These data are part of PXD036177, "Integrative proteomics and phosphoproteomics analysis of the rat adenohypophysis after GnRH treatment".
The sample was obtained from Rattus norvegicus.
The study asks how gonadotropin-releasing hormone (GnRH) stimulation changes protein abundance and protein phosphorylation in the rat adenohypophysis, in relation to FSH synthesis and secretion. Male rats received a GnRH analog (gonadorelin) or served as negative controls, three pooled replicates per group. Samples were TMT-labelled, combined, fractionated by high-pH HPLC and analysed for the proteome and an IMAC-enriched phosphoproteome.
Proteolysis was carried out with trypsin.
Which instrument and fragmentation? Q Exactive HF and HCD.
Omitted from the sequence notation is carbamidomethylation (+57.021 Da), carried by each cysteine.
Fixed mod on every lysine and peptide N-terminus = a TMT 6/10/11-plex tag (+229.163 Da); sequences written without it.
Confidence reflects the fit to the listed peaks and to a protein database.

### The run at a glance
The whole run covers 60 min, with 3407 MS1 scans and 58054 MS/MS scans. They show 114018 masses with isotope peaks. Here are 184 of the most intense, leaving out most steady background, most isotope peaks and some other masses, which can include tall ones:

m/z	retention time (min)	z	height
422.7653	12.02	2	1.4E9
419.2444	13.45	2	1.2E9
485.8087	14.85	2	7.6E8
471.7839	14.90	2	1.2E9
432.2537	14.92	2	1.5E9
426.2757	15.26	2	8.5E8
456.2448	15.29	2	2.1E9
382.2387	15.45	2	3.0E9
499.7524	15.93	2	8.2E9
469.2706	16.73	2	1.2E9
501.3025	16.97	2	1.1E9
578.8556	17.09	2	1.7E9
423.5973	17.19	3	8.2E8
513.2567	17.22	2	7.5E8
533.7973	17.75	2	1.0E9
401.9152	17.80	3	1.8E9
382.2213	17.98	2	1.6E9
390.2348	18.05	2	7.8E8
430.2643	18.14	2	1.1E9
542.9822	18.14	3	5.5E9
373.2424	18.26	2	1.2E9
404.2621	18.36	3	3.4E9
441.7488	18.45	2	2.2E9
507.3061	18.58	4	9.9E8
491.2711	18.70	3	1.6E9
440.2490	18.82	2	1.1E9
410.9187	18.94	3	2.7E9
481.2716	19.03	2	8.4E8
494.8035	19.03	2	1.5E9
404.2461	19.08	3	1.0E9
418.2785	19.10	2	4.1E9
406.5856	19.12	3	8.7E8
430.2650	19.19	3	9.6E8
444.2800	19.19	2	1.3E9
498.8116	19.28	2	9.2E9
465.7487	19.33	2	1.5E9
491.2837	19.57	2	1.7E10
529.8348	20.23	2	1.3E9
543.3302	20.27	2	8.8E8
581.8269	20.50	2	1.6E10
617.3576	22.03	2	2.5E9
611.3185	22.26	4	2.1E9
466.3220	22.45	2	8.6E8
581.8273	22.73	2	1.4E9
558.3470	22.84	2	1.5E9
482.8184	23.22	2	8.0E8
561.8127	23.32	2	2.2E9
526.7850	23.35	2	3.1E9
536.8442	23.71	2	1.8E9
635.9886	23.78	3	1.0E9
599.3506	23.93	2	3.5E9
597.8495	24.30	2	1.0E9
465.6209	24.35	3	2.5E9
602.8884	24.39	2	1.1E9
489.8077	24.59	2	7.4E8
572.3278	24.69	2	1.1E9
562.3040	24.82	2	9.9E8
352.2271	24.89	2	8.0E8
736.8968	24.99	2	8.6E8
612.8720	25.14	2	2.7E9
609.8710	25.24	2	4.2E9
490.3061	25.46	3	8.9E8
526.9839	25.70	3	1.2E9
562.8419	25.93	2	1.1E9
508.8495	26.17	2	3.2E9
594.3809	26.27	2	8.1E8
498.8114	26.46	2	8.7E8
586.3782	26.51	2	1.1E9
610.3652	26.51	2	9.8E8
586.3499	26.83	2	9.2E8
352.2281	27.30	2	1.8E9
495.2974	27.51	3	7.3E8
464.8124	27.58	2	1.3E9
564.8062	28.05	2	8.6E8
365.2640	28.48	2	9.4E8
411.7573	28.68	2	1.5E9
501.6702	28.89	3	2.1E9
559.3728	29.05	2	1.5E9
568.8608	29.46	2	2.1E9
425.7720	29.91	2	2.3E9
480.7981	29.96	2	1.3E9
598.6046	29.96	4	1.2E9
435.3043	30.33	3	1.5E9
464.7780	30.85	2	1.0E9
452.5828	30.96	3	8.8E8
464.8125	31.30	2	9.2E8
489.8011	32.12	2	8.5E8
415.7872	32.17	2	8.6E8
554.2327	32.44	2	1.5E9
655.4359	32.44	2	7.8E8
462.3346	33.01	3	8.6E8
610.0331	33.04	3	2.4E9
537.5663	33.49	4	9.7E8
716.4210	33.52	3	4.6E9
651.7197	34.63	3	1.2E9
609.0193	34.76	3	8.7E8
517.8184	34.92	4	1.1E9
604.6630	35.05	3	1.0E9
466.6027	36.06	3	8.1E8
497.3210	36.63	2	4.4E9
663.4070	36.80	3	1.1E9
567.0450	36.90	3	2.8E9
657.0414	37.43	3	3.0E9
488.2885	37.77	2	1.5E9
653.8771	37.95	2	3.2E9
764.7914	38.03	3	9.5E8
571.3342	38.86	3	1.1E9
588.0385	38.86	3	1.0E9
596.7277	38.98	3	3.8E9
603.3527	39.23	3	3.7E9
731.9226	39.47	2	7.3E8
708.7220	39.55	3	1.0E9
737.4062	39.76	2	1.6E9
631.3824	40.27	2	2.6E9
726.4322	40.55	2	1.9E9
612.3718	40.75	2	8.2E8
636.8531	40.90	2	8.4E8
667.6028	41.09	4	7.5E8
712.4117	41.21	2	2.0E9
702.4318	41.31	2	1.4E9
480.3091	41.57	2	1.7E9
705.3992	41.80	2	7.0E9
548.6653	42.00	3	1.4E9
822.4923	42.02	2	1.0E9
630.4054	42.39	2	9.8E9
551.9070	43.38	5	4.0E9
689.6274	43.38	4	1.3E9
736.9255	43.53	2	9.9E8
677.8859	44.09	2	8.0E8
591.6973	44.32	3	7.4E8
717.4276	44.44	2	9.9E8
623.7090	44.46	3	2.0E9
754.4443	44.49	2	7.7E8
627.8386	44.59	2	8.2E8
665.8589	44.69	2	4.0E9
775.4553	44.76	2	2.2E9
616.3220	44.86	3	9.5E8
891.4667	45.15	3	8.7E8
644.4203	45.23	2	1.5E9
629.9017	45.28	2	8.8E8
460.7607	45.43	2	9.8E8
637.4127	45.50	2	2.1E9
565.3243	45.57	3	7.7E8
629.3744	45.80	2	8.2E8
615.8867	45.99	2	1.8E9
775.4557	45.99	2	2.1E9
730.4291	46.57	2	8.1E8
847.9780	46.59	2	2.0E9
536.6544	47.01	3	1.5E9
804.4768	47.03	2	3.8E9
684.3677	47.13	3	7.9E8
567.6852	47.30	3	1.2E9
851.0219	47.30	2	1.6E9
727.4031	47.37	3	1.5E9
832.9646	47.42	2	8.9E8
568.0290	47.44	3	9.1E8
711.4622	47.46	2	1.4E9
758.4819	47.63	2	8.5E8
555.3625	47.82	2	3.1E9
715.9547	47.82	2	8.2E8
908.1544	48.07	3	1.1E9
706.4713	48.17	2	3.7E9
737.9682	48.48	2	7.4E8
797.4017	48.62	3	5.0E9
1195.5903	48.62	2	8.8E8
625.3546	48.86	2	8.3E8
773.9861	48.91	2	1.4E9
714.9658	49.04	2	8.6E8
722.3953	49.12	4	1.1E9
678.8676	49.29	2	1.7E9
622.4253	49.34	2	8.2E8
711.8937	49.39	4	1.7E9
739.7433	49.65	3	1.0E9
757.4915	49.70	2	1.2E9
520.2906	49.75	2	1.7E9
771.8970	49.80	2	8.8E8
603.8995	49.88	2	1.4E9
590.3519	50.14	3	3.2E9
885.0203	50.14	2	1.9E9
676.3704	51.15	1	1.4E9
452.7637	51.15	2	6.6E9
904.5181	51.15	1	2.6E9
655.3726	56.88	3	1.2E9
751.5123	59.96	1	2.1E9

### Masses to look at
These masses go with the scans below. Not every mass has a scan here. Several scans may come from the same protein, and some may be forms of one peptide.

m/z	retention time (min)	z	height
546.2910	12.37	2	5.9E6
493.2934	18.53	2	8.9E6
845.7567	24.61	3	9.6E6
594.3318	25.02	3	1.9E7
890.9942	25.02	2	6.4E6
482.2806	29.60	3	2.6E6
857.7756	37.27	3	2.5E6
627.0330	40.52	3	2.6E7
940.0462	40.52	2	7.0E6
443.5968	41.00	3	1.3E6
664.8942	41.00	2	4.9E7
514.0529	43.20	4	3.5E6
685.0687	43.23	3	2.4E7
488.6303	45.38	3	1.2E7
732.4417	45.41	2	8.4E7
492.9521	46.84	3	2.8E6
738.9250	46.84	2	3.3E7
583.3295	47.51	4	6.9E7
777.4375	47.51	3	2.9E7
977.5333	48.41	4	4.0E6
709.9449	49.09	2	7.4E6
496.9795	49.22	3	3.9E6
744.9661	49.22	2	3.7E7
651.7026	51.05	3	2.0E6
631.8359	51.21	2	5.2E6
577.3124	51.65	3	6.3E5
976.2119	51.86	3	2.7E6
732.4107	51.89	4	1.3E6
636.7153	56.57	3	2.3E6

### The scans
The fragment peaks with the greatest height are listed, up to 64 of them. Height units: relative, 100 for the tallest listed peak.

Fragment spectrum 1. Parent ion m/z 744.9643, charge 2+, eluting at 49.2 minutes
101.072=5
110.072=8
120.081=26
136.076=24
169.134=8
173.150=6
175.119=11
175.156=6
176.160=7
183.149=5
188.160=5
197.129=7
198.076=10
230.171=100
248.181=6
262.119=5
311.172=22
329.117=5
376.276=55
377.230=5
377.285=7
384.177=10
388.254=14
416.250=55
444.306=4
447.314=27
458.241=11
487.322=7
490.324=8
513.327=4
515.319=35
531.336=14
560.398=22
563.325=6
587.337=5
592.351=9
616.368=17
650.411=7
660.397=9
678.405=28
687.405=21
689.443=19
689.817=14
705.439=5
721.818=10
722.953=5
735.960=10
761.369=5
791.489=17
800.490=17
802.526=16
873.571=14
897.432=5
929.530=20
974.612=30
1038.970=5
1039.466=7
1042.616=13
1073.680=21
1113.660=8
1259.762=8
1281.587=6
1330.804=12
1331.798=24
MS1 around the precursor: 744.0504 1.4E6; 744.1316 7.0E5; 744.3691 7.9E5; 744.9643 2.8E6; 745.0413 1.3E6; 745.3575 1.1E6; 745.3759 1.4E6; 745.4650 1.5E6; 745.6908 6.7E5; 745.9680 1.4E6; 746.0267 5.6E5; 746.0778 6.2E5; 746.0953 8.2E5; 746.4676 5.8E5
Ranking:
  WVTALELAK 99%
From: Oxysterol-binding protein (Osbp, D4A9D8)
Ions assigned:
tag ion 230.171
y1 376.276
a1 388.254
b1 416.250
y2 447.314
a2 487.322
b2 515.319
y3 560.398
b3 616.368
b4 687.405
y4 689.443
prec-H2O++ 735.960
b5 800.490
y5 802.526
y6 873.571
b6 929.530
y7 974.612
b7 1042.616
y8 1073.680
b8 1113.660

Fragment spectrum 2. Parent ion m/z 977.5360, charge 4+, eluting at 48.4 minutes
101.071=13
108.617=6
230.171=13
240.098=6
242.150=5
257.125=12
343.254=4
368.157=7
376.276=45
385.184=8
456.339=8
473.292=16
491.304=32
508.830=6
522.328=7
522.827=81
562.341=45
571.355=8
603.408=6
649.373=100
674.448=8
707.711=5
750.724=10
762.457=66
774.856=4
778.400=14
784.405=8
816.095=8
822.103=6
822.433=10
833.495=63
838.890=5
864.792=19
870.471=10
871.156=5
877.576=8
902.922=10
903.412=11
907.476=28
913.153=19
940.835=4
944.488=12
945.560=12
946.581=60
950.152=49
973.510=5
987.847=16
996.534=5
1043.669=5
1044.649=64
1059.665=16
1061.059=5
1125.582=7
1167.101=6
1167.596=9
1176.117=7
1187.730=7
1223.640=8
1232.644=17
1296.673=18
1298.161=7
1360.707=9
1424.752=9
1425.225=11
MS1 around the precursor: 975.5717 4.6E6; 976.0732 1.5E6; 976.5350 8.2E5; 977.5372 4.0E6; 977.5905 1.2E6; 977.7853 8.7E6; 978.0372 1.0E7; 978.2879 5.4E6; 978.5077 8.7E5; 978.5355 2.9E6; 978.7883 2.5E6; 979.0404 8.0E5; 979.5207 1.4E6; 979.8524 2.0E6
Ranking:
  KSEAAVPPWVESHDEETIQQQILALSADK 99%
From: Synapse-associated protein 1 (Syap1, A6K2N4)
Ions assigned:
imm. Q 101.071
tag ion 230.171
IQ internal 242.150
QQ internal 257.125
y1 376.276
QQQ internal 385.184
b5++ 473.292
y2 491.304
b6++ 522.827
y3 562.341
b7++ 571.355
y4 649.373
b15+++ 707.711
b16+++ 750.724
y5 762.457
b17+++ 784.405
b18+++ 822.103
b18+++ M+1 822.433
y6 833.495
b19+++ 864.792
b20+++ 907.476
y7 946.581
b21+++ 950.152
b22+++ 987.847
b14++ 996.534
b6 1044.649
y8 1059.665
b15++ 1061.059
b16++ 1125.582
b17-H2O++ 1167.101
b17-NH3++ 1167.596
b17++ 1176.117
y9 1187.730
b18-H2O++ 1223.640
b18++ 1232.644
b19++ 1296.673
b20++ 1360.707
b21++ 1424.752

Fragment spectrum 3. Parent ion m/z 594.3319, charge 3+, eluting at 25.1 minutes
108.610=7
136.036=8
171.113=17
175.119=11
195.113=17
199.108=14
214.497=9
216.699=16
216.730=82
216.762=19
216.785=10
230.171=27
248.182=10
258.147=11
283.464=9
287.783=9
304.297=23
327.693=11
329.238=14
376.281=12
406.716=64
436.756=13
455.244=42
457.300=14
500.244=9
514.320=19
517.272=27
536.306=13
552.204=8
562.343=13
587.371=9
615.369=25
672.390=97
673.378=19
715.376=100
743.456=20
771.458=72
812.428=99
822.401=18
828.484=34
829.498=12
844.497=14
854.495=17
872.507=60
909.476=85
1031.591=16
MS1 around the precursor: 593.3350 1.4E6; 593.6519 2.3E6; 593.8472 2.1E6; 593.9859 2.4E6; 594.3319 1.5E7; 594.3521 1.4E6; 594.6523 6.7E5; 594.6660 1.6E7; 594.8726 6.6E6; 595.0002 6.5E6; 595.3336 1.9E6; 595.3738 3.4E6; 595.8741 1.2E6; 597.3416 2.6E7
Ranking:
  VQGTGVTPPPTPSGTR 99%
From: Pyridoxal-dependent decarboxylase domain-containing protein 1 (Pdxdc1, A0A1W2Q6L1)
Ions assigned:
TP-CO internal 171.113
y1 175.119
PP internal 195.113
TP internal 199.108
tag ion 230.171
TGV internal 258.147
b1 329.238
y8++ 406.716
y9++ 455.244
b2 457.300
y5-NH3 500.244
b3 514.320
y5 517.272
a4 587.371
b4 615.369
b5 672.390
y7 715.376
b6 771.458
y8 812.428
b7-H2O 854.495
b7 872.507
y9 909.476

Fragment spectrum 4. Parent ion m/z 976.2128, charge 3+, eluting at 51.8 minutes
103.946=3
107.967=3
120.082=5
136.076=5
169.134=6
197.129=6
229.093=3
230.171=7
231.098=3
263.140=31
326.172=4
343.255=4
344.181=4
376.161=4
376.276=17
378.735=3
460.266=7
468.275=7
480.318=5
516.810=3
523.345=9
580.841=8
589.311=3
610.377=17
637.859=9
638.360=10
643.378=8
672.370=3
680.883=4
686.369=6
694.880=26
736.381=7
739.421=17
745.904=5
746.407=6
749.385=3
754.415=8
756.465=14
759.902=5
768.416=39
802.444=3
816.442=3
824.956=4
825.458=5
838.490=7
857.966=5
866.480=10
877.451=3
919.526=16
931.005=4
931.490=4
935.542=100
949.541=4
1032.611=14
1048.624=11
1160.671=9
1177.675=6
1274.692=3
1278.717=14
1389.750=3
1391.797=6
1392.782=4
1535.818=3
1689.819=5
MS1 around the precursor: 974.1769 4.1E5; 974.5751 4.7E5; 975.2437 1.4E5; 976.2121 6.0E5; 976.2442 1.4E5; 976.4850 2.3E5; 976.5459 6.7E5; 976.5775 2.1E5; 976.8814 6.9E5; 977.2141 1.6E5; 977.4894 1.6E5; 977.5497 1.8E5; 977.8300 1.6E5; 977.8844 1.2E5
Ranking:
  IHYLYLQNNFITELPVESFK 99%
From: Prolargin (Prelp, Q9EQP5)
Ions assigned:
imm. F 120.082
imm. Y 136.076
PV-CO internal 169.134
PV internal 197.129
NN internal 229.093
tag ion 230.171
TE internal 231.098
PVE internal 326.172
b1 343.255
ITE internal 344.181
NNF internal 376.161
y1 376.276
b4++ 378.735
b5++ 460.266
y6++ 468.275
b2 480.318
b6++ 516.810
y2 523.345
b7++ 580.841
y3 610.377
b8++ 637.859
b8++ M+1 638.360
b3 643.378
b9-NH3++ 686.369
b9++ 694.880
y4 739.421
b4 756.465
b10-NH3++ 759.902
b10++ 768.416
b11-NH3++ 816.442
b11++ 824.956
b11++ M+1 825.458
y5 838.490
b12-H2O++ 866.480
b5 919.526
b13-H2O++ 931.005
b13-NH3++ 931.490
y6 935.542
b6 1032.611
y7 1048.624
b7 1160.671
y8 1177.675
y9 1278.717
y10 1391.797
b10 1535.818

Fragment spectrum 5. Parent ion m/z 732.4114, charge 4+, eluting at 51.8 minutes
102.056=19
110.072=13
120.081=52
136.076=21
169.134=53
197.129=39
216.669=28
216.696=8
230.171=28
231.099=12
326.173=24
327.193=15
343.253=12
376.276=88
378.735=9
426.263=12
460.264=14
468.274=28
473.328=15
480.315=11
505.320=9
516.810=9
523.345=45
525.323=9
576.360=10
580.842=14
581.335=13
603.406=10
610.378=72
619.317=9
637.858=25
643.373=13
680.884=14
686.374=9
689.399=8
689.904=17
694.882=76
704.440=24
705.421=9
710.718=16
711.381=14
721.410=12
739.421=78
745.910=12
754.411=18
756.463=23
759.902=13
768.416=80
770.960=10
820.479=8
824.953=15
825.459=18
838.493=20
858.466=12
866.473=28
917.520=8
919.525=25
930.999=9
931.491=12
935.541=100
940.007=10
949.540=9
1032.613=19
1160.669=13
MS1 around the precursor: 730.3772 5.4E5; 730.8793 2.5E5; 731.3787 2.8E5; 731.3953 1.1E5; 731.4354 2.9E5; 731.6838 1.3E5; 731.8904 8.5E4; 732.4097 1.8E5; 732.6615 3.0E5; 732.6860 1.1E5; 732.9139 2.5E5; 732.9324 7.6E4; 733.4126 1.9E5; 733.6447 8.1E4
Same neutral mass as scan 4, in a different charge state and at about the same time. The peaks in common include scan 4's b11++, y1, y2, y3, y4, y5, y6 and y6++.
Ranking:
  IHYLYLQNNFITELPVESFK 99%
From: Prolargin (Prelp, Q9EQP5)
Ions assigned:
imm. E 102.056
imm. H 110.072
imm. F 120.081
imm. Y 136.076
PV-CO internal 169.134
PV internal 197.129
tag ion 230.171
TE internal 231.099
PVE internal 326.173
b1 343.253
y1 376.276
b4++ 378.735
b5++ 460.264
y6++ 468.274
b2 480.315
b6++ 516.810
y2 523.345
b7++ 580.842
y3 610.378
b8++ 637.858
b3 643.373
b9-NH3++ 686.374
b9++ 694.882
y4-H2O 721.410
y4 739.421
b4 756.463
b10-NH3++ 759.902
b10++ 768.416
y5-H2O 820.479
b11++ 824.953
b11++ M+1 825.459
y5 838.493
b12-H2O++ 866.473
b5 919.525
b13-H2O++ 930.999
b13-NH3++ 931.491
y6 935.541
b13++ 940.007
b6 1032.613
b7 1160.669

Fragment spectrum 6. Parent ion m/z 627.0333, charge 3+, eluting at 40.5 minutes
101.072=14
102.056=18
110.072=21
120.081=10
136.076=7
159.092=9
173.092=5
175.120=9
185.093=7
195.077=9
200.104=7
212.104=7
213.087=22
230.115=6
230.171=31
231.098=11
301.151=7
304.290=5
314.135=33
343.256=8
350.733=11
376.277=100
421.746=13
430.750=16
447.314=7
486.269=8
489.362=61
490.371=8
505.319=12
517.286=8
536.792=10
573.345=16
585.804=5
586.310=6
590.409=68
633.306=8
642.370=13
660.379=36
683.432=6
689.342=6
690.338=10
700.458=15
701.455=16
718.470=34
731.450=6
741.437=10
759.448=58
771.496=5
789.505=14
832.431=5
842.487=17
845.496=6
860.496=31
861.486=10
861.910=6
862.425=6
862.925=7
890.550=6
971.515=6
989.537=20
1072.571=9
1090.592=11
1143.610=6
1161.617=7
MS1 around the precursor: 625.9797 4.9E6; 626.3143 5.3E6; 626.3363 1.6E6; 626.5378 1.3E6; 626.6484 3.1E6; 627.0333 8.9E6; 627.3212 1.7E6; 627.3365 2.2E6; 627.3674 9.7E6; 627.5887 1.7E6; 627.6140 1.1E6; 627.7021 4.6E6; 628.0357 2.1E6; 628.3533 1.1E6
Ranking:
  ITESVTETAQTIK 99%
From: Synapse-associated protein 1 (Syap1, A6K2N4)
Ions assigned:
imm. Q 101.072
imm. E 102.056
TA internal 173.092
AQ internal 200.104
QT-H2O internal 212.104
TE-H2O internal 213.087
QT internal 230.115
tag ion 230.171
TE internal 231.098
TAQ internal 301.151
b1 343.256
y4-H2O++ 350.733
y1 376.277
y2 489.362
b3 573.345
y3 590.409
b4-H2O 642.370
b4 660.379
y4-H2O 700.458
y4 718.470
a5 731.450
b5-H2O 741.437
b5 759.448
y5-H2O 771.496
y5 789.505
b6-H2O 842.487
b6 860.496
y6 890.550
b7 989.537
b8-H2O 1072.571
b8 1090.592
b9-H2O 1143.610
b9 1161.617

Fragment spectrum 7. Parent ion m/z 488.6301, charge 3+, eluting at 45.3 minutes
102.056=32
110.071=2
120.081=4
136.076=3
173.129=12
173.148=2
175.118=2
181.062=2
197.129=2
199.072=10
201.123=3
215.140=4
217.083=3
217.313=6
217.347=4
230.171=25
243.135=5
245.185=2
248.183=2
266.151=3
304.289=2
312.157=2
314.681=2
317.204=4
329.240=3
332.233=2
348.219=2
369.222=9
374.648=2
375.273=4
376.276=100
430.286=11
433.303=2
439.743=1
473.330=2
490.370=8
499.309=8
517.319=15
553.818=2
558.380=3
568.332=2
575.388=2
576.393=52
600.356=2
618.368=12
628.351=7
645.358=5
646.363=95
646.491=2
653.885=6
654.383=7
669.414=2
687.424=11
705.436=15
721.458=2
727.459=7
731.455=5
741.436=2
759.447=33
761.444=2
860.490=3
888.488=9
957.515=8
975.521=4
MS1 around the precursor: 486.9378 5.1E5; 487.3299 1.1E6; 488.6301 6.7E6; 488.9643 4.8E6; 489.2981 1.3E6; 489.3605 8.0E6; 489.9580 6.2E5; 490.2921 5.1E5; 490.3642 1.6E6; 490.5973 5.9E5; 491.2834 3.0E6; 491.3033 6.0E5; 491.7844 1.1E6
Ranking:
  SLSELESLK 99%
From: Oxysterol-binding protein (Osbp, D4A9D8)
Ions assigned:
imm. E 102.056
LS-CO internal 173.129
SE-H2O internal 199.072
LS internal 201.123
EL-CO internal 215.140
SE internal 217.083
tag ion 230.171
EL internal 243.135
y2++ 245.185
b1 317.204
y1 376.276
b2 430.286
b3-H2O 499.309
b3 517.319
y3-H2O 558.380
y3 576.393
a4 618.368
b4-H2O 628.351
b4 646.363
y4-H2O 687.424
y4 705.436
a5 731.455
b5-H2O 741.436
b5 759.447
a6 860.490
b6 888.488
b7-H2O 957.515
b7 975.521

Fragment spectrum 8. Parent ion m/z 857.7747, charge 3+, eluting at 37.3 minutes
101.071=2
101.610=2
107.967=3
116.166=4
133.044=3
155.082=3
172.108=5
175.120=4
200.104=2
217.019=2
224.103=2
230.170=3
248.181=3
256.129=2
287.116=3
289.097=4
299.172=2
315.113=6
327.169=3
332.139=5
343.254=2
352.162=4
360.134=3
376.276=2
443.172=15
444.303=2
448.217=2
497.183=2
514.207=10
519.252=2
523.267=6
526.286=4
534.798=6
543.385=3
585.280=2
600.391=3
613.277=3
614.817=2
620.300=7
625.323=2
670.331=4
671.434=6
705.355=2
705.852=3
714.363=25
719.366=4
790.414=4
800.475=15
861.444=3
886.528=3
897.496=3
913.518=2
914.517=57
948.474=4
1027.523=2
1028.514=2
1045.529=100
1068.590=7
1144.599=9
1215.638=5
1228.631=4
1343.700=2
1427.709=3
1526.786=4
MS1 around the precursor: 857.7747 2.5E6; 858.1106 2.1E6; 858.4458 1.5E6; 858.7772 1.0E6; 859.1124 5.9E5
Ranking:
  LTVGAENPGCQAVPSAAVTASGER 99%
From: Multiple PDZ domain protein (Mpdz, O55164)
Ions assigned:
imm. Q 101.071
imm. C(cam) 133.044
PG internal 155.082
QA-CO internal 172.108
y1 175.120
QA internal 200.104
tag ion 230.170
PSA internal 256.129
CQ internal 289.097
QAV internal 299.172
PGC internal 315.113
PSAA internal 327.169
b1 343.254
CQA internal 360.134
PGCQ internal 443.172
b2 444.303
y4 448.217
PGCQA internal 514.207
y5 519.252
y11++ 523.267
b4 600.391
PGCQAV internal 613.277
y6 620.300
b5 671.434
y7 719.366
y8 790.414
b6 800.475
y9 861.444
b7-NH3 897.496
b7 914.517
y10 948.474
y11-H2O 1027.523
y11-NH3 1028.514
y11 1045.529
b9 1068.590
y12 1144.599
y13 1215.638
b10 1228.631
y14 1343.700
b12 1427.709
b13 1526.786

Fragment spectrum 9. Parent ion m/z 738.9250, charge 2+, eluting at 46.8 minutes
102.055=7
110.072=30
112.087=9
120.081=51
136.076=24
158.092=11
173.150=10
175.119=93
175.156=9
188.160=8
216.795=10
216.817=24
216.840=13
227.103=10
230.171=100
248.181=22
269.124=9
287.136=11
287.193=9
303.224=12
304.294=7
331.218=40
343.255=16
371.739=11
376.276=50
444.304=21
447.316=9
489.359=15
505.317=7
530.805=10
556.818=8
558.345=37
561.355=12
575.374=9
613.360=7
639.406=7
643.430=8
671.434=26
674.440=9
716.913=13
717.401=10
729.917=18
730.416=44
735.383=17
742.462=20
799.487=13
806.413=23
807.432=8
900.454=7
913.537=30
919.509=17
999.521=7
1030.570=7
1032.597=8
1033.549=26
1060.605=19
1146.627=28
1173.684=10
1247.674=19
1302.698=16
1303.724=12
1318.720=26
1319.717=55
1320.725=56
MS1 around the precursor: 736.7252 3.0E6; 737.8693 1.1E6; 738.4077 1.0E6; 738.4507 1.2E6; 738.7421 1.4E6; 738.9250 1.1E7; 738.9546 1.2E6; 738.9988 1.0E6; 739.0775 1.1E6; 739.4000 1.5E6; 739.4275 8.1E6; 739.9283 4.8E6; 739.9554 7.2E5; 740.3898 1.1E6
Ranking:
  TLNLAGNFLER 99%
From: Nischarin (Nisch, Q4G017)
Ions assigned:
imm. E 102.055
imm. R-NH3 112.087
imm. F 120.081
y1-NH3 158.092
y1 175.119
tag ion 230.171
y2-NH3 287.136
a1 303.224
b1 331.218
b2 444.304
b3 558.345
b4 671.434
prec-H2O++ 729.917
prec-NH3++ 730.416
y6 735.383
b5 742.462
b6 799.487
y7 806.413
b7 913.537
y8 919.509
y9 1033.549
b8 1060.605
y10 1146.627
b9 1173.684

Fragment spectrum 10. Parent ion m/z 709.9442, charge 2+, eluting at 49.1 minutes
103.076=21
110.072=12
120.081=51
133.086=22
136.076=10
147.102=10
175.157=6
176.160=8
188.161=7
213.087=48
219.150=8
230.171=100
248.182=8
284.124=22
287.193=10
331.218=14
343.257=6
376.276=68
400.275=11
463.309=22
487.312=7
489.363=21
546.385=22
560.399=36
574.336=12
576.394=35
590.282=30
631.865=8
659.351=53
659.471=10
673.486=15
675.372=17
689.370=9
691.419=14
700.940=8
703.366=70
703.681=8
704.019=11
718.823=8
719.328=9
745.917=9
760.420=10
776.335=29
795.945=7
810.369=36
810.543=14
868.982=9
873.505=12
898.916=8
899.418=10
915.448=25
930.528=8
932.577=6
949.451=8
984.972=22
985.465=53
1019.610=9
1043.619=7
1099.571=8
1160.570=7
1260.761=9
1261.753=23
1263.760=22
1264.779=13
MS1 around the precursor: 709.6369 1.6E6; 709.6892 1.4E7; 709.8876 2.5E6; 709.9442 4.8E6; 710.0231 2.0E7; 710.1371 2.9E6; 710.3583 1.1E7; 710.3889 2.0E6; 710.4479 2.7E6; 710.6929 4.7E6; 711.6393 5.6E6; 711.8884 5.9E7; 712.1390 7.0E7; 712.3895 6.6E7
Ranking:
  GLSSWLGLK 99%
From: Synapse-associated protein 1 (Syap1, A6K2N4)
Ions assigned:
tag ion 230.171
b1 287.193
y1 376.276
b2 400.275
b3 487.312
y2 489.363
y3 546.385
b4 574.336
y4 659.471
prec-H2O++ 700.940
b5 760.420
b6 873.505
b7 930.528
y6 932.577
y7 1019.610
b8 1043.619

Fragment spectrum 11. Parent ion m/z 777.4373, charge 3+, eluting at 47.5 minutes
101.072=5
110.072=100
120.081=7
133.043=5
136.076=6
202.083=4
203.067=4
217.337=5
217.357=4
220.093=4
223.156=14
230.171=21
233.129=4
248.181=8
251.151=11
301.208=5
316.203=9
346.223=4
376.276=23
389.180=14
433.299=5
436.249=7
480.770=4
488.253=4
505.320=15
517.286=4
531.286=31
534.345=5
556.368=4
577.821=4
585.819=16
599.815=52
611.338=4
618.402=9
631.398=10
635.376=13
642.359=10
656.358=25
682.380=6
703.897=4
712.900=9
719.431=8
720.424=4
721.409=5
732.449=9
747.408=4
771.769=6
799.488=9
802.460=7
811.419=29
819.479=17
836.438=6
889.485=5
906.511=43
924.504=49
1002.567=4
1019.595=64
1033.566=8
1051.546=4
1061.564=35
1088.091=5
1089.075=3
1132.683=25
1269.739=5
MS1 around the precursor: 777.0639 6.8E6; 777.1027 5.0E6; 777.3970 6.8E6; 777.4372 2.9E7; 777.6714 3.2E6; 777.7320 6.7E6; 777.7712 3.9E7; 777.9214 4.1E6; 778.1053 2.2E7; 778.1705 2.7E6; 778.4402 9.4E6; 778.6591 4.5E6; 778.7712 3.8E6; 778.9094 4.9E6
Ranking:
  AFYAELHHIISSNLEK 99%
From: Proteasome activator complex subunit 2 (Psme2, Q63798)
Ions assigned:
imm. H 110.072
imm. F 120.081
imm. Y 136.076
SN internal 202.083
LH-CO internal 223.156
tag ion 230.171
LH internal 251.151
b1 301.208
y1 376.276
y2 505.320
b7++ 531.286
b8++ 599.815
b3 611.338
y3 618.402
y9++ 635.376
b9++ 656.358
b4 682.380
y10++ 703.897
b10++ 712.900
y4 732.449
b11-H2O++ 747.408
prec-NH3+++ 771.769
y5-NH3 802.460
b5 811.419
y5 819.479
y6-NH3 889.485
y6 906.511
b6 924.504
y7-NH3 1002.567
y7 1019.595
a7 1033.566
b7 1061.564
y8 1132.683
y9 1269.739

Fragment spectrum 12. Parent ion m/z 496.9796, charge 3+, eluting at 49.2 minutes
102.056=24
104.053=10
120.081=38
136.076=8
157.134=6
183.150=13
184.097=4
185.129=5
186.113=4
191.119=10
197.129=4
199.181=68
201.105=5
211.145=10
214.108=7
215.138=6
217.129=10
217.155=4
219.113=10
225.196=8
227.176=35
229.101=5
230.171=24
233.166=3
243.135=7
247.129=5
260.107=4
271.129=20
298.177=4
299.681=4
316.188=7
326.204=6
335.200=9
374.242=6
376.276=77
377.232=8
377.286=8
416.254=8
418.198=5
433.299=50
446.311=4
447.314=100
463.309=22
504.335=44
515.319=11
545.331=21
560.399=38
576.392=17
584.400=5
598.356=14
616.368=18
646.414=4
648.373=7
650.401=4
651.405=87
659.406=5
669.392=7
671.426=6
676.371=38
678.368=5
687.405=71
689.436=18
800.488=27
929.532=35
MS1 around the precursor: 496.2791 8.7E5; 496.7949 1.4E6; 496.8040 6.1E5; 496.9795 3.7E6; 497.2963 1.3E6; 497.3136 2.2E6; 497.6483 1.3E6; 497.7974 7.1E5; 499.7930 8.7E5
The same neutral mass as scan 1, at another charge and at about the same time. Shared peaks include scan 1's b3, b4, b5, b6, y1, y2, y3 and y4.
Ranking:
  WVTALELAK 99%
From: Oxysterol-binding protein (Osbp, D4A9D8)
Ions assigned:
imm. E 102.056
tag ion 230.171
y1 376.276
b1 416.254
y2 447.314
b2 515.319
y3 560.399
b3-H2O 598.356
b3 616.368
a4 659.406
b4-H2O 669.392
y4-H2O 671.426
b4 687.405
y4 689.436
b5 800.488
b6 929.532

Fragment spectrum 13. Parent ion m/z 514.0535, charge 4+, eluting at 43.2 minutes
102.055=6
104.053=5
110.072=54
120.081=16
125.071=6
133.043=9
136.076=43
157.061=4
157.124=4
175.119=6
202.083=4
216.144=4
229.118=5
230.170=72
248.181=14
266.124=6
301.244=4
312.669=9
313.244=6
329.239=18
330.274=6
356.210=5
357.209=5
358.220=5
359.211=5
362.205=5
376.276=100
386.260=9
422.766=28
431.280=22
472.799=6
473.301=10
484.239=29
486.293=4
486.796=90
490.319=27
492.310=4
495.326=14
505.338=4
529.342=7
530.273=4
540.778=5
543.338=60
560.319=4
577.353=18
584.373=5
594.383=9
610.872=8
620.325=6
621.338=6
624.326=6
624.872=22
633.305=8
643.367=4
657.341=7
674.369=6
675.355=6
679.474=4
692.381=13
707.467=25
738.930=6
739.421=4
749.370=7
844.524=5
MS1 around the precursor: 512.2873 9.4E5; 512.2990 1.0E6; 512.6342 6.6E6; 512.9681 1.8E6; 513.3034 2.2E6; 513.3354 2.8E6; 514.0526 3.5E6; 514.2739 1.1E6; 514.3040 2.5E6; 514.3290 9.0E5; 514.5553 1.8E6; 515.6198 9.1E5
Ranking:
  VPPAIHQLYLDSNK 99%
From: Prolargin (Prelp, Q9EQP5)
Ions assigned:
imm. H 110.072
imm. Y 136.076
SN internal 202.083
LD internal 229.118
tag ion 230.170
HQ internal 266.124
a1 301.244
b1 329.239
y1 376.276
b6++ 422.766
b7++ 486.796
y2 490.319
b3-H2O 505.338
b8++ 543.338
y3 577.353
b4 594.383
b9++ 624.872
y4-H2O 674.369
y4-NH3 675.355
a5 679.474
y4 692.381
b5 707.467
b11++ 738.930
b6 844.524

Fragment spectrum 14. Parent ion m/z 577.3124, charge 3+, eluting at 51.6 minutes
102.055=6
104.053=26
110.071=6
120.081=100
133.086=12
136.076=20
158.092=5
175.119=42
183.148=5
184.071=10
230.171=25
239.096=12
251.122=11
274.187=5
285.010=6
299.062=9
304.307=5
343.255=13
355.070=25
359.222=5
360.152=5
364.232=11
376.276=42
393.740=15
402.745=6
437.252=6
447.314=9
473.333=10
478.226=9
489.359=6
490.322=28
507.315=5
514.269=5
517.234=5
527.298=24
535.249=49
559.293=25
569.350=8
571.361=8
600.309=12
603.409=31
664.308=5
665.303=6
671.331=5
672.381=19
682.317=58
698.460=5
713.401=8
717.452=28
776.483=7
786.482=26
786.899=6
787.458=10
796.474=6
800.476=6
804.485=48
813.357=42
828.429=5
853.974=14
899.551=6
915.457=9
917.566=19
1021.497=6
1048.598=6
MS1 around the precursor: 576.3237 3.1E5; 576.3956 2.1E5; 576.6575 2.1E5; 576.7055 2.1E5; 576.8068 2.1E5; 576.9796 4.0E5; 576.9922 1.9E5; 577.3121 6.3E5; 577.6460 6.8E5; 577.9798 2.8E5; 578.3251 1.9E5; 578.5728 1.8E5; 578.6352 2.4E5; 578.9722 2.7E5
Ranking:
  IFLNSLMFGTSDR 75%
  none of these 25%
Ions assigned:
imm. M 104.053
imm. F 120.081
y1-NH3 158.092
y1 175.119
tag ion 230.171
b1 343.255
y3-NH3 360.152
y4 478.226
b2 490.322
y5-H2O 517.234
y5 535.249
b3 603.409
y6-H2O 664.308
y6 682.317
b4 717.452
a5 776.483
b5-NH3 787.458
b5 804.485
y7 813.357
b6-H2O 899.551
b6 917.566

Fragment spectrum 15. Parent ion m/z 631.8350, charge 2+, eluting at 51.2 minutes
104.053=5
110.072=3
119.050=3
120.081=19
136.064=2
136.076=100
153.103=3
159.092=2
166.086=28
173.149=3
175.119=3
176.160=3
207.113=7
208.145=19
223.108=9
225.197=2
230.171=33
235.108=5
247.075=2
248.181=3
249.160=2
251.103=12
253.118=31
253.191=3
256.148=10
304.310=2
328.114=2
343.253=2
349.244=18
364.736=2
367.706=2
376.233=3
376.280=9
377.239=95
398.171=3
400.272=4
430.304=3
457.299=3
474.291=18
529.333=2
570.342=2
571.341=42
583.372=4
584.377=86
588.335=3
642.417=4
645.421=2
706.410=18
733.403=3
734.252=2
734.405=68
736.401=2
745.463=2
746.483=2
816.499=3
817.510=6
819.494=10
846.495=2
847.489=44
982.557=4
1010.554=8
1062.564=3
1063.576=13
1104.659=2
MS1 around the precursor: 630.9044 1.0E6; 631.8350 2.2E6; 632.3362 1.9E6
Ranking:
  GLGNYLYSF 99%
From: Synapse-associated protein 1 (Syap1, A6K2N4)
Ions assigned:
imm. F 120.081
imm. Y 136.076
y1 166.086
YS-CO internal 223.108
tag ion 230.171
y2-H2O 235.108
YS internal 251.103
y2 253.118
y3-H2O 398.171
b2 400.272
b3 457.299
b4 571.341
a5 706.410
b5 734.405
a6 819.494
b6 847.489
a7 982.557
b7 1010.554

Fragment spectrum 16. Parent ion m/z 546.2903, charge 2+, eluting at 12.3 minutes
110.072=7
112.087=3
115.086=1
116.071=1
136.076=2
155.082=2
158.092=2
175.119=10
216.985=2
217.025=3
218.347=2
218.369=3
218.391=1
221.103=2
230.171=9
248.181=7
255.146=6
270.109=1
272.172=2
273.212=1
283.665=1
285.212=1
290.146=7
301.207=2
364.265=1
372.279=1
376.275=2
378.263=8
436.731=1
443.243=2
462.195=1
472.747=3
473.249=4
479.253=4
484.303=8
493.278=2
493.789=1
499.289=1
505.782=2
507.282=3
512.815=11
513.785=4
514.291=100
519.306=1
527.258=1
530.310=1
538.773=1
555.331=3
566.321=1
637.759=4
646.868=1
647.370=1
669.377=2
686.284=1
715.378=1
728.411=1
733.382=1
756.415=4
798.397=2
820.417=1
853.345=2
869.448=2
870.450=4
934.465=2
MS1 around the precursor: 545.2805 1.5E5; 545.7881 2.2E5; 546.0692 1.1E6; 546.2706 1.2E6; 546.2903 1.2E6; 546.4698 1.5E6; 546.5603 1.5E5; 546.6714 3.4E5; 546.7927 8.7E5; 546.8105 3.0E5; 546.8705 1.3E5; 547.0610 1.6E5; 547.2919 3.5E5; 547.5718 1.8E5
Ranking:
  M[+15.9949]LENSPR 90%
From: Pyridoxal-dependent decarboxylase domain-containing protein 1 (Pdxdc1, A0A1W2Q6L1)
Ions assigned:
imm. R-NH3 112.087
y1-NH3 158.092
y1 175.119
tag ion 230.171
y2-NH3 255.146
y2 272.172
y4 473.249
prec-CH4SO++ 514.291
b4-CH4SO 669.377
y6 715.378
b4 733.382
b5-CH4SO 756.415
b5 820.417

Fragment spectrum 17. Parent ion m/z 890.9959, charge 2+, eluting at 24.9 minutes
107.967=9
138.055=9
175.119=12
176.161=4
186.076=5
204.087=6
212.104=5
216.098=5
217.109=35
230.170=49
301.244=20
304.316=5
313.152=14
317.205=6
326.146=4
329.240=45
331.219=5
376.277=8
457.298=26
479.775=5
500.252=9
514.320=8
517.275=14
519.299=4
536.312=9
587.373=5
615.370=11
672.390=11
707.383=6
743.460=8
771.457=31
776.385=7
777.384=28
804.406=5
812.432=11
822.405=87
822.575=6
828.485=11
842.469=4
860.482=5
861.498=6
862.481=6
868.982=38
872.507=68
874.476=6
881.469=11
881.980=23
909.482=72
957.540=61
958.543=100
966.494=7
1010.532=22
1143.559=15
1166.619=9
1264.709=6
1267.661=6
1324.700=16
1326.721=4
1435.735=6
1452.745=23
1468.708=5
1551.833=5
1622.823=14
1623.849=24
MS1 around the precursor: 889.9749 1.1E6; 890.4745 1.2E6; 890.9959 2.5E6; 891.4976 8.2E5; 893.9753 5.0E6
The same neutral mass as scan 3, in a different charge state and at about the same time. Shared peaks include scan 3's b4, b5, b6, b7, y1, y5, y8 and y9.
Ranking:
  VQGTGVTPPPTPSGTR 99%
From: Pyridoxal-dependent decarboxylase domain-containing protein 1 (Pdxdc1, A0A1W2Q6L1)
Ions assigned:
y1 175.119
GTG internal 216.098
tag ion 230.170
a1 301.244
b1 329.240
b2 457.298
y5-NH3 500.252
b3 514.320
y5 517.275
a4 587.373
b4 615.370
b5 672.390
a6 743.460
b6 771.457
y8 812.432
b7 872.507
prec-H2O++ 881.980
y9 909.482
y10 1010.532
y12 1166.619
b11 1264.709
y13 1267.661
y14 1324.700
y15-NH3 1435.735
y15 1452.745

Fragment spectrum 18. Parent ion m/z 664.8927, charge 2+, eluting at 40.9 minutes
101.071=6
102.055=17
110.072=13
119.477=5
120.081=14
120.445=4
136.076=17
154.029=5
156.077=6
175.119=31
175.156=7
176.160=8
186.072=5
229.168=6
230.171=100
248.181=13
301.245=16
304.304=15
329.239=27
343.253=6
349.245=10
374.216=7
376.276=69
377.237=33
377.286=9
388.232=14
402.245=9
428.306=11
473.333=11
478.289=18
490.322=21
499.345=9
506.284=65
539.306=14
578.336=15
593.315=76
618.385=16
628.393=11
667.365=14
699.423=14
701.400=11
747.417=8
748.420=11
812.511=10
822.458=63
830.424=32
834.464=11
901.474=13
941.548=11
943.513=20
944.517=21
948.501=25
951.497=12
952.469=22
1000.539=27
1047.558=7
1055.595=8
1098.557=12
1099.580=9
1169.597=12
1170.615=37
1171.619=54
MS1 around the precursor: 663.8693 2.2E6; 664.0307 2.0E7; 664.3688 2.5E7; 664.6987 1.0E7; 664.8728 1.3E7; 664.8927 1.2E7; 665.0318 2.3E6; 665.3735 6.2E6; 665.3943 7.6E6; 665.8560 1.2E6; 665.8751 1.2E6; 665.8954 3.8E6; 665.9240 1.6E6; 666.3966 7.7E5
Ranking:
  VVAEALENVR 99%
From: F-box protein 22 (Fbxo22, Q32Q88)
Ions assigned:
imm. E 102.055
y1 175.119
tag ion 230.171
a1 301.245
b1 329.239
y3 388.232
b2 428.306
b3 499.345
b4 628.393
b5 699.423
y6 701.400
b6 812.511
y7 830.424
y8 901.474
b7 941.548
y9 1000.539
b8 1055.595

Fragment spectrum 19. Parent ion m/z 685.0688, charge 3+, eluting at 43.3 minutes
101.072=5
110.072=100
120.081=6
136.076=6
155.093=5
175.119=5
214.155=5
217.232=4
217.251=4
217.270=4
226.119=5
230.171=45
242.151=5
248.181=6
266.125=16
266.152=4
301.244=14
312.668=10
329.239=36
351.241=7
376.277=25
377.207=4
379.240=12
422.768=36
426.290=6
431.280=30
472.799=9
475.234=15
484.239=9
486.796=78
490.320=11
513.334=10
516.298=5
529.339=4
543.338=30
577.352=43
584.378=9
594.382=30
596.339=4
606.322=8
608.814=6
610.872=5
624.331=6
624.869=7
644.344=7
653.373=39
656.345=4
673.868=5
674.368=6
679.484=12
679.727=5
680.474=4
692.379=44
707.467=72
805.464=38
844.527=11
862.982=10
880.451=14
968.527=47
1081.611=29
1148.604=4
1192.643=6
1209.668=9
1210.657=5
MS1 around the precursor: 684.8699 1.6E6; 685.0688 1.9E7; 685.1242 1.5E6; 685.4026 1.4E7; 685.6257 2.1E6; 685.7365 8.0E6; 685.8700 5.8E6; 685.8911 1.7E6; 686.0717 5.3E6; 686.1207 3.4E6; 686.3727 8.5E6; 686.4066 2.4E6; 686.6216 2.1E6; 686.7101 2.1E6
The same neutral mass as scan 13, at another charge and at about the same time. The peaks in common include scan 13's b6++, b7++, b8++, b9++, y1, y2, y3 and y4.
Ranking:
  VPPAIHQLYLDSNK 99%
From: Prolargin (Prelp, Q9EQP5)
Ions assigned:
imm. Q 101.072
imm. H 110.072
imm. Y 136.076
QL-CO internal 214.155
tag ion 230.171
QL internal 242.151
HQ internal 266.125
PPA internal 266.152
a1 301.244
b1 329.239
y1 376.277
b6++ 422.768
b2 426.290
b7++ 486.796
y2 490.320
PPAIH internal 516.298
b8++ 543.338
y3 577.352
b4 594.382
y8-H2O++ 596.339
b9++ 624.869
y9++ 673.868
y4-H2O 674.368
y4 692.379
b5 707.467
y5 805.464
b6 844.527
y13++ 862.982
y6 968.527
y7 1081.611
y8-NH3 1192.643
y8 1209.668

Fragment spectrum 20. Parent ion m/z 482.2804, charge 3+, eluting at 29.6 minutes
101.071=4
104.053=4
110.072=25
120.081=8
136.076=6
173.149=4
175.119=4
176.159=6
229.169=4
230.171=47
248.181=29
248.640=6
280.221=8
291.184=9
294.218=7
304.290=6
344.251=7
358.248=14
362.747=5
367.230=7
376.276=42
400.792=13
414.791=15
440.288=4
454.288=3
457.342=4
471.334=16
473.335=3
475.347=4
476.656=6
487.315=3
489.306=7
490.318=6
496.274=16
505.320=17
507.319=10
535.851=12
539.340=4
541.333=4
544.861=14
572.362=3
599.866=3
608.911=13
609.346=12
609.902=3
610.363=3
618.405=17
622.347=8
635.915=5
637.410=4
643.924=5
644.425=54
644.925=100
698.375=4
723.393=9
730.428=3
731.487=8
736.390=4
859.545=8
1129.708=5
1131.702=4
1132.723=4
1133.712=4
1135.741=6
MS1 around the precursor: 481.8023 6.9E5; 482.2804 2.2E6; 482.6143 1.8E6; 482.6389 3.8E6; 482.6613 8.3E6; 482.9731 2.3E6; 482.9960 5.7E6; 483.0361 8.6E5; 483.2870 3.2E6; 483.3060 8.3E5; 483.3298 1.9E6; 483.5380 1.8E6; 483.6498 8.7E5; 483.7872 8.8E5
Ranking:
  HEILTDMK 99%
From: ERCC excision repair 5, endonuclease (Ercc5, D3ZTV2)
Ions assigned:
imm. M 104.053
imm. H 110.072
tag ion 230.171
b2++ 248.640
b1 367.230
y1 376.276
y2-H2O 489.306
b2 496.274
y2 507.319
y3 622.347
y4 723.393

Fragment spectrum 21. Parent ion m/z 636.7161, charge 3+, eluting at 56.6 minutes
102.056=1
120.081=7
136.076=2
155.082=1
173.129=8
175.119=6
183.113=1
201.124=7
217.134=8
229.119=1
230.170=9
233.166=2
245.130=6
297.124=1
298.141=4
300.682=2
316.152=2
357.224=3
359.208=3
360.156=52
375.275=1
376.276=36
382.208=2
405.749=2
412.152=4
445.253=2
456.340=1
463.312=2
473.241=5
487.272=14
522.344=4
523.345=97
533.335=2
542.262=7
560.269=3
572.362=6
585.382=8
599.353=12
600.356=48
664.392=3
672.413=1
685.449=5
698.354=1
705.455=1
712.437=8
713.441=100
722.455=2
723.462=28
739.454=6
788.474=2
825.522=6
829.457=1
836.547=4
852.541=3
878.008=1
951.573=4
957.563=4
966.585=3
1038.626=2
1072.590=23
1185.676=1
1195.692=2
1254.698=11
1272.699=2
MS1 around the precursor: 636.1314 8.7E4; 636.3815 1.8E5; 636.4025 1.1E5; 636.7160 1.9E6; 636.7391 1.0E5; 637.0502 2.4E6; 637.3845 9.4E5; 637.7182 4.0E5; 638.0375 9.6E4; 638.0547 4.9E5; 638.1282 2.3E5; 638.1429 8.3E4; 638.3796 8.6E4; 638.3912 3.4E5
Ranking:
  EQLLPFDLSIFK 99%
From: Nischarin (Nisch, Q4G017)
Ions assigned:
imm. E 102.056
imm. F 120.081
LS-CO internal 173.129
LS-H2O internal 183.113
LS internal 201.124
PF-CO internal 217.134
DL internal 229.119
tag ion 230.170
PF internal 245.130
DLS-H2O internal 298.141
DLS internal 316.152
PFD internal 360.156
y1 376.276
LPFD internal 473.241
b2 487.272
y2 523.345
PFDLS internal 560.269
a3 572.362
b3 600.356
a4 685.449
y4-H2O 705.455
b4 713.441
y4 723.462
y5 836.547
y6 951.573
b6 957.563
b7 1072.590
b8 1185.676
y8 1195.692
b9-H2O 1254.698
b9 1272.699

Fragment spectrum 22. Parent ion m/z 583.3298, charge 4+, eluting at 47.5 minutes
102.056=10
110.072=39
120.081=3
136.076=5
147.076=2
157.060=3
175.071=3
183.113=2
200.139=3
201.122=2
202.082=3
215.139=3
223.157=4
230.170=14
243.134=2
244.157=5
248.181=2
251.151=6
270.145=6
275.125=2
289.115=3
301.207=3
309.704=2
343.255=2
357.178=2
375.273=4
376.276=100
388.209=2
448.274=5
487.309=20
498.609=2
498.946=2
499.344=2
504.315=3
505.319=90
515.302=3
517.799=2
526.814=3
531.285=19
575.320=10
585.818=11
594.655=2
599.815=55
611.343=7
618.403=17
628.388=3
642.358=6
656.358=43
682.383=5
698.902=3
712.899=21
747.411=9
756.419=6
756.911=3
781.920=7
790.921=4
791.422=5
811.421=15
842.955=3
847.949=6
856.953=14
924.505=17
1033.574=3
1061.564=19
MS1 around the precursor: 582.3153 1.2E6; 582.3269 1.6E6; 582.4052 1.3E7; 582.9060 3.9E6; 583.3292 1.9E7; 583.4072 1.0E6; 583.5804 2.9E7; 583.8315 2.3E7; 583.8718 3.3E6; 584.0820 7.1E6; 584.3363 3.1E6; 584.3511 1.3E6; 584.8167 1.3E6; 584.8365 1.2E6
The same neutral mass as scan 11, at another charge and at about the same time. Shared peaks include scan 11's b7, b7++, b8++, b9++, b10++, y1, y2 and y3.
Ranking:
  AFYAELHHIISSNLEK 99%
From: Proteasome activator complex subunit 2 (Psme2, Q63798)
Ions assigned:
imm. E 102.056
imm. H 110.072
imm. F 120.081
imm. Y 136.076
SS-CO internal 147.076
SS-H2O internal 157.060
SS internal 175.071
IS-H2O internal 183.113
IS internal 201.122
SN internal 202.082
EL-CO internal 215.139
LH-CO internal 223.157
tag ion 230.170
EL internal 243.134
y2-H2O++ 244.157
LH internal 251.151
HH internal 275.125
SSN internal 289.115
b1 301.207
y3++ 309.704
NLE internal 357.178
y1 376.276
LHH internal 388.209
b2 448.274
y2-H2O 487.309
y2 505.319
b7++ 531.285
b8++ 599.815
b3 611.343
y3 618.403
b9++ 656.358
b4 682.383
b10++ 712.899
b11-H2O++ 747.411
b11++ 756.419
b12-H2O++ 790.921
b12-H2O++ M+1 791.422
b5 811.421
b13-H2O++ 847.949
b13++ 856.953
b6 924.505
a7 1033.574
b7 1061.564

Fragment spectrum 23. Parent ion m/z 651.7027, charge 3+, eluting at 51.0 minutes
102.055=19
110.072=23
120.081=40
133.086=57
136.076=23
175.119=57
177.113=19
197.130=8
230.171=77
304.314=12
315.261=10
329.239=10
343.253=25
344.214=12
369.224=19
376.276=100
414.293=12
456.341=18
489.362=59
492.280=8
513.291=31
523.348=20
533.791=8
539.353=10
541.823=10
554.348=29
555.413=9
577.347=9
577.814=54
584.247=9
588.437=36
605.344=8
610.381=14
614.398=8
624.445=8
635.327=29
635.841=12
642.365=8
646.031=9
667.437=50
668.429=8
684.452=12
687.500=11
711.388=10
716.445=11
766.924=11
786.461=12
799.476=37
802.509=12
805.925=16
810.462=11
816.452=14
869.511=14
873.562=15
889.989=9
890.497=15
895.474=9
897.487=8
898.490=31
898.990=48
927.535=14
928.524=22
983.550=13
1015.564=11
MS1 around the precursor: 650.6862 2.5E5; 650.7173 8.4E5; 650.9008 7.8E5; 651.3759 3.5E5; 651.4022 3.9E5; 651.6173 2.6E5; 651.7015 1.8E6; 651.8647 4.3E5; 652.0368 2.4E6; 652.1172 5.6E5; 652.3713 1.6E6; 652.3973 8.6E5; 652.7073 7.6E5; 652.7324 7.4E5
Ranking: unassigned

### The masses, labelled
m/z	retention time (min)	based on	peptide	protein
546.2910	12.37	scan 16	M[+15.9949]LENSPR	Pdxdc1
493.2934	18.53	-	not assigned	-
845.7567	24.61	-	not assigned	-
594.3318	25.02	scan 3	VQGTGVTPPPTPSGTR	Pdxdc1
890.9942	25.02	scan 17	VQGTGVTPPPTPSGTR	Pdxdc1
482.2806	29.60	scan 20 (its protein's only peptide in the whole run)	HEILTDMK	Ercc5 (rests on one peptide)
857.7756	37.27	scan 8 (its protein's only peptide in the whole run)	LTVGAENPGCQAVPSAAVTASGER	Mpdz (rests on one peptide)
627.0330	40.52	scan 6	ITESVTETAQTIK	Syap1
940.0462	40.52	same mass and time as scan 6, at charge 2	ITESVTETAQTIK	Syap1
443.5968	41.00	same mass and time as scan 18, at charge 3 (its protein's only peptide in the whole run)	VVAEALENVR	Fbxo22 (rests on one peptide)
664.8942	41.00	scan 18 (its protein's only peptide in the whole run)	VVAEALENVR	Fbxo22 (rests on one peptide)
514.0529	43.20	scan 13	VPPAIHQLYLDSNK	Prelp
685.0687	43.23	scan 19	VPPAIHQLYLDSNK	Prelp
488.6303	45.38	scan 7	SLSELESLK	Osbp
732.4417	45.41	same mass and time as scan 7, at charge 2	SLSELESLK	Osbp
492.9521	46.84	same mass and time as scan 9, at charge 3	TLNLAGNFLER	Nisch
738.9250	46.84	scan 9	TLNLAGNFLER	Nisch
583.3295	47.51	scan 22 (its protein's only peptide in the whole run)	AFYAELHHIISSNLEK	Psme2 (rests on one peptide)
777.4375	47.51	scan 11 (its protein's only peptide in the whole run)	AFYAELHHIISSNLEK	Psme2 (rests on one peptide)
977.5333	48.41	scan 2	KSEAAVPPWVESHDEETIQQQILALSADK	Syap1
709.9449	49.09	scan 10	GLSSWLGLK	Syap1
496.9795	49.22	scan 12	WVTALELAK	Osbp
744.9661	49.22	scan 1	WVTALELAK	Osbp
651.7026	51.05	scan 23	not assigned	-
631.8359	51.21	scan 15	GLGNYLYSF	Syap1
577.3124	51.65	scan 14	IFLNSLMFGTSDR (uncertain)	-
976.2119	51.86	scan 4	IHYLYLQNNFITELPVESFK	Prelp
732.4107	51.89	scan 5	IHYLYLQNNFITELPVESFK	Prelp
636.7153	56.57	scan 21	EQLLPFDLSIFK	Nisch

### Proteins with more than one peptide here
- Scans 1, 7 and 12: 2 peptides of Oxysterol-binding protein (Osbp, D4A9D8). These scans cover residues 170-178 and 236-244 of its 805 residues.
- Scans 2, 6, 10 and 15: 4 peptides of Synapse-associated protein 1 (Syap1, A6K2N4). These scans cover residues 4-12, 65-73, 81-93 and 128-156 of its 360 residues.
- Scans 3, 16 and 17: 2 peptides of Pyridoxal-dependent decarboxylase domain-containing protein 1 (Pdxdc1, A0A1W2Q6L1). These scans cover residues 26-32 and 718-733 of its 820 residues.
- Scans 4, 5, 13 and 19: 2 peptides of Prolargin (Prelp, Q9EQP5). These scans cover residues 99-118 and 235-248 of its 377 residues.
- Scans 9 and 21: 2 peptides of Nischarin (Nisch, Q4G017). These scans cover residues 207-218 and 360-370 of its 1502 residues.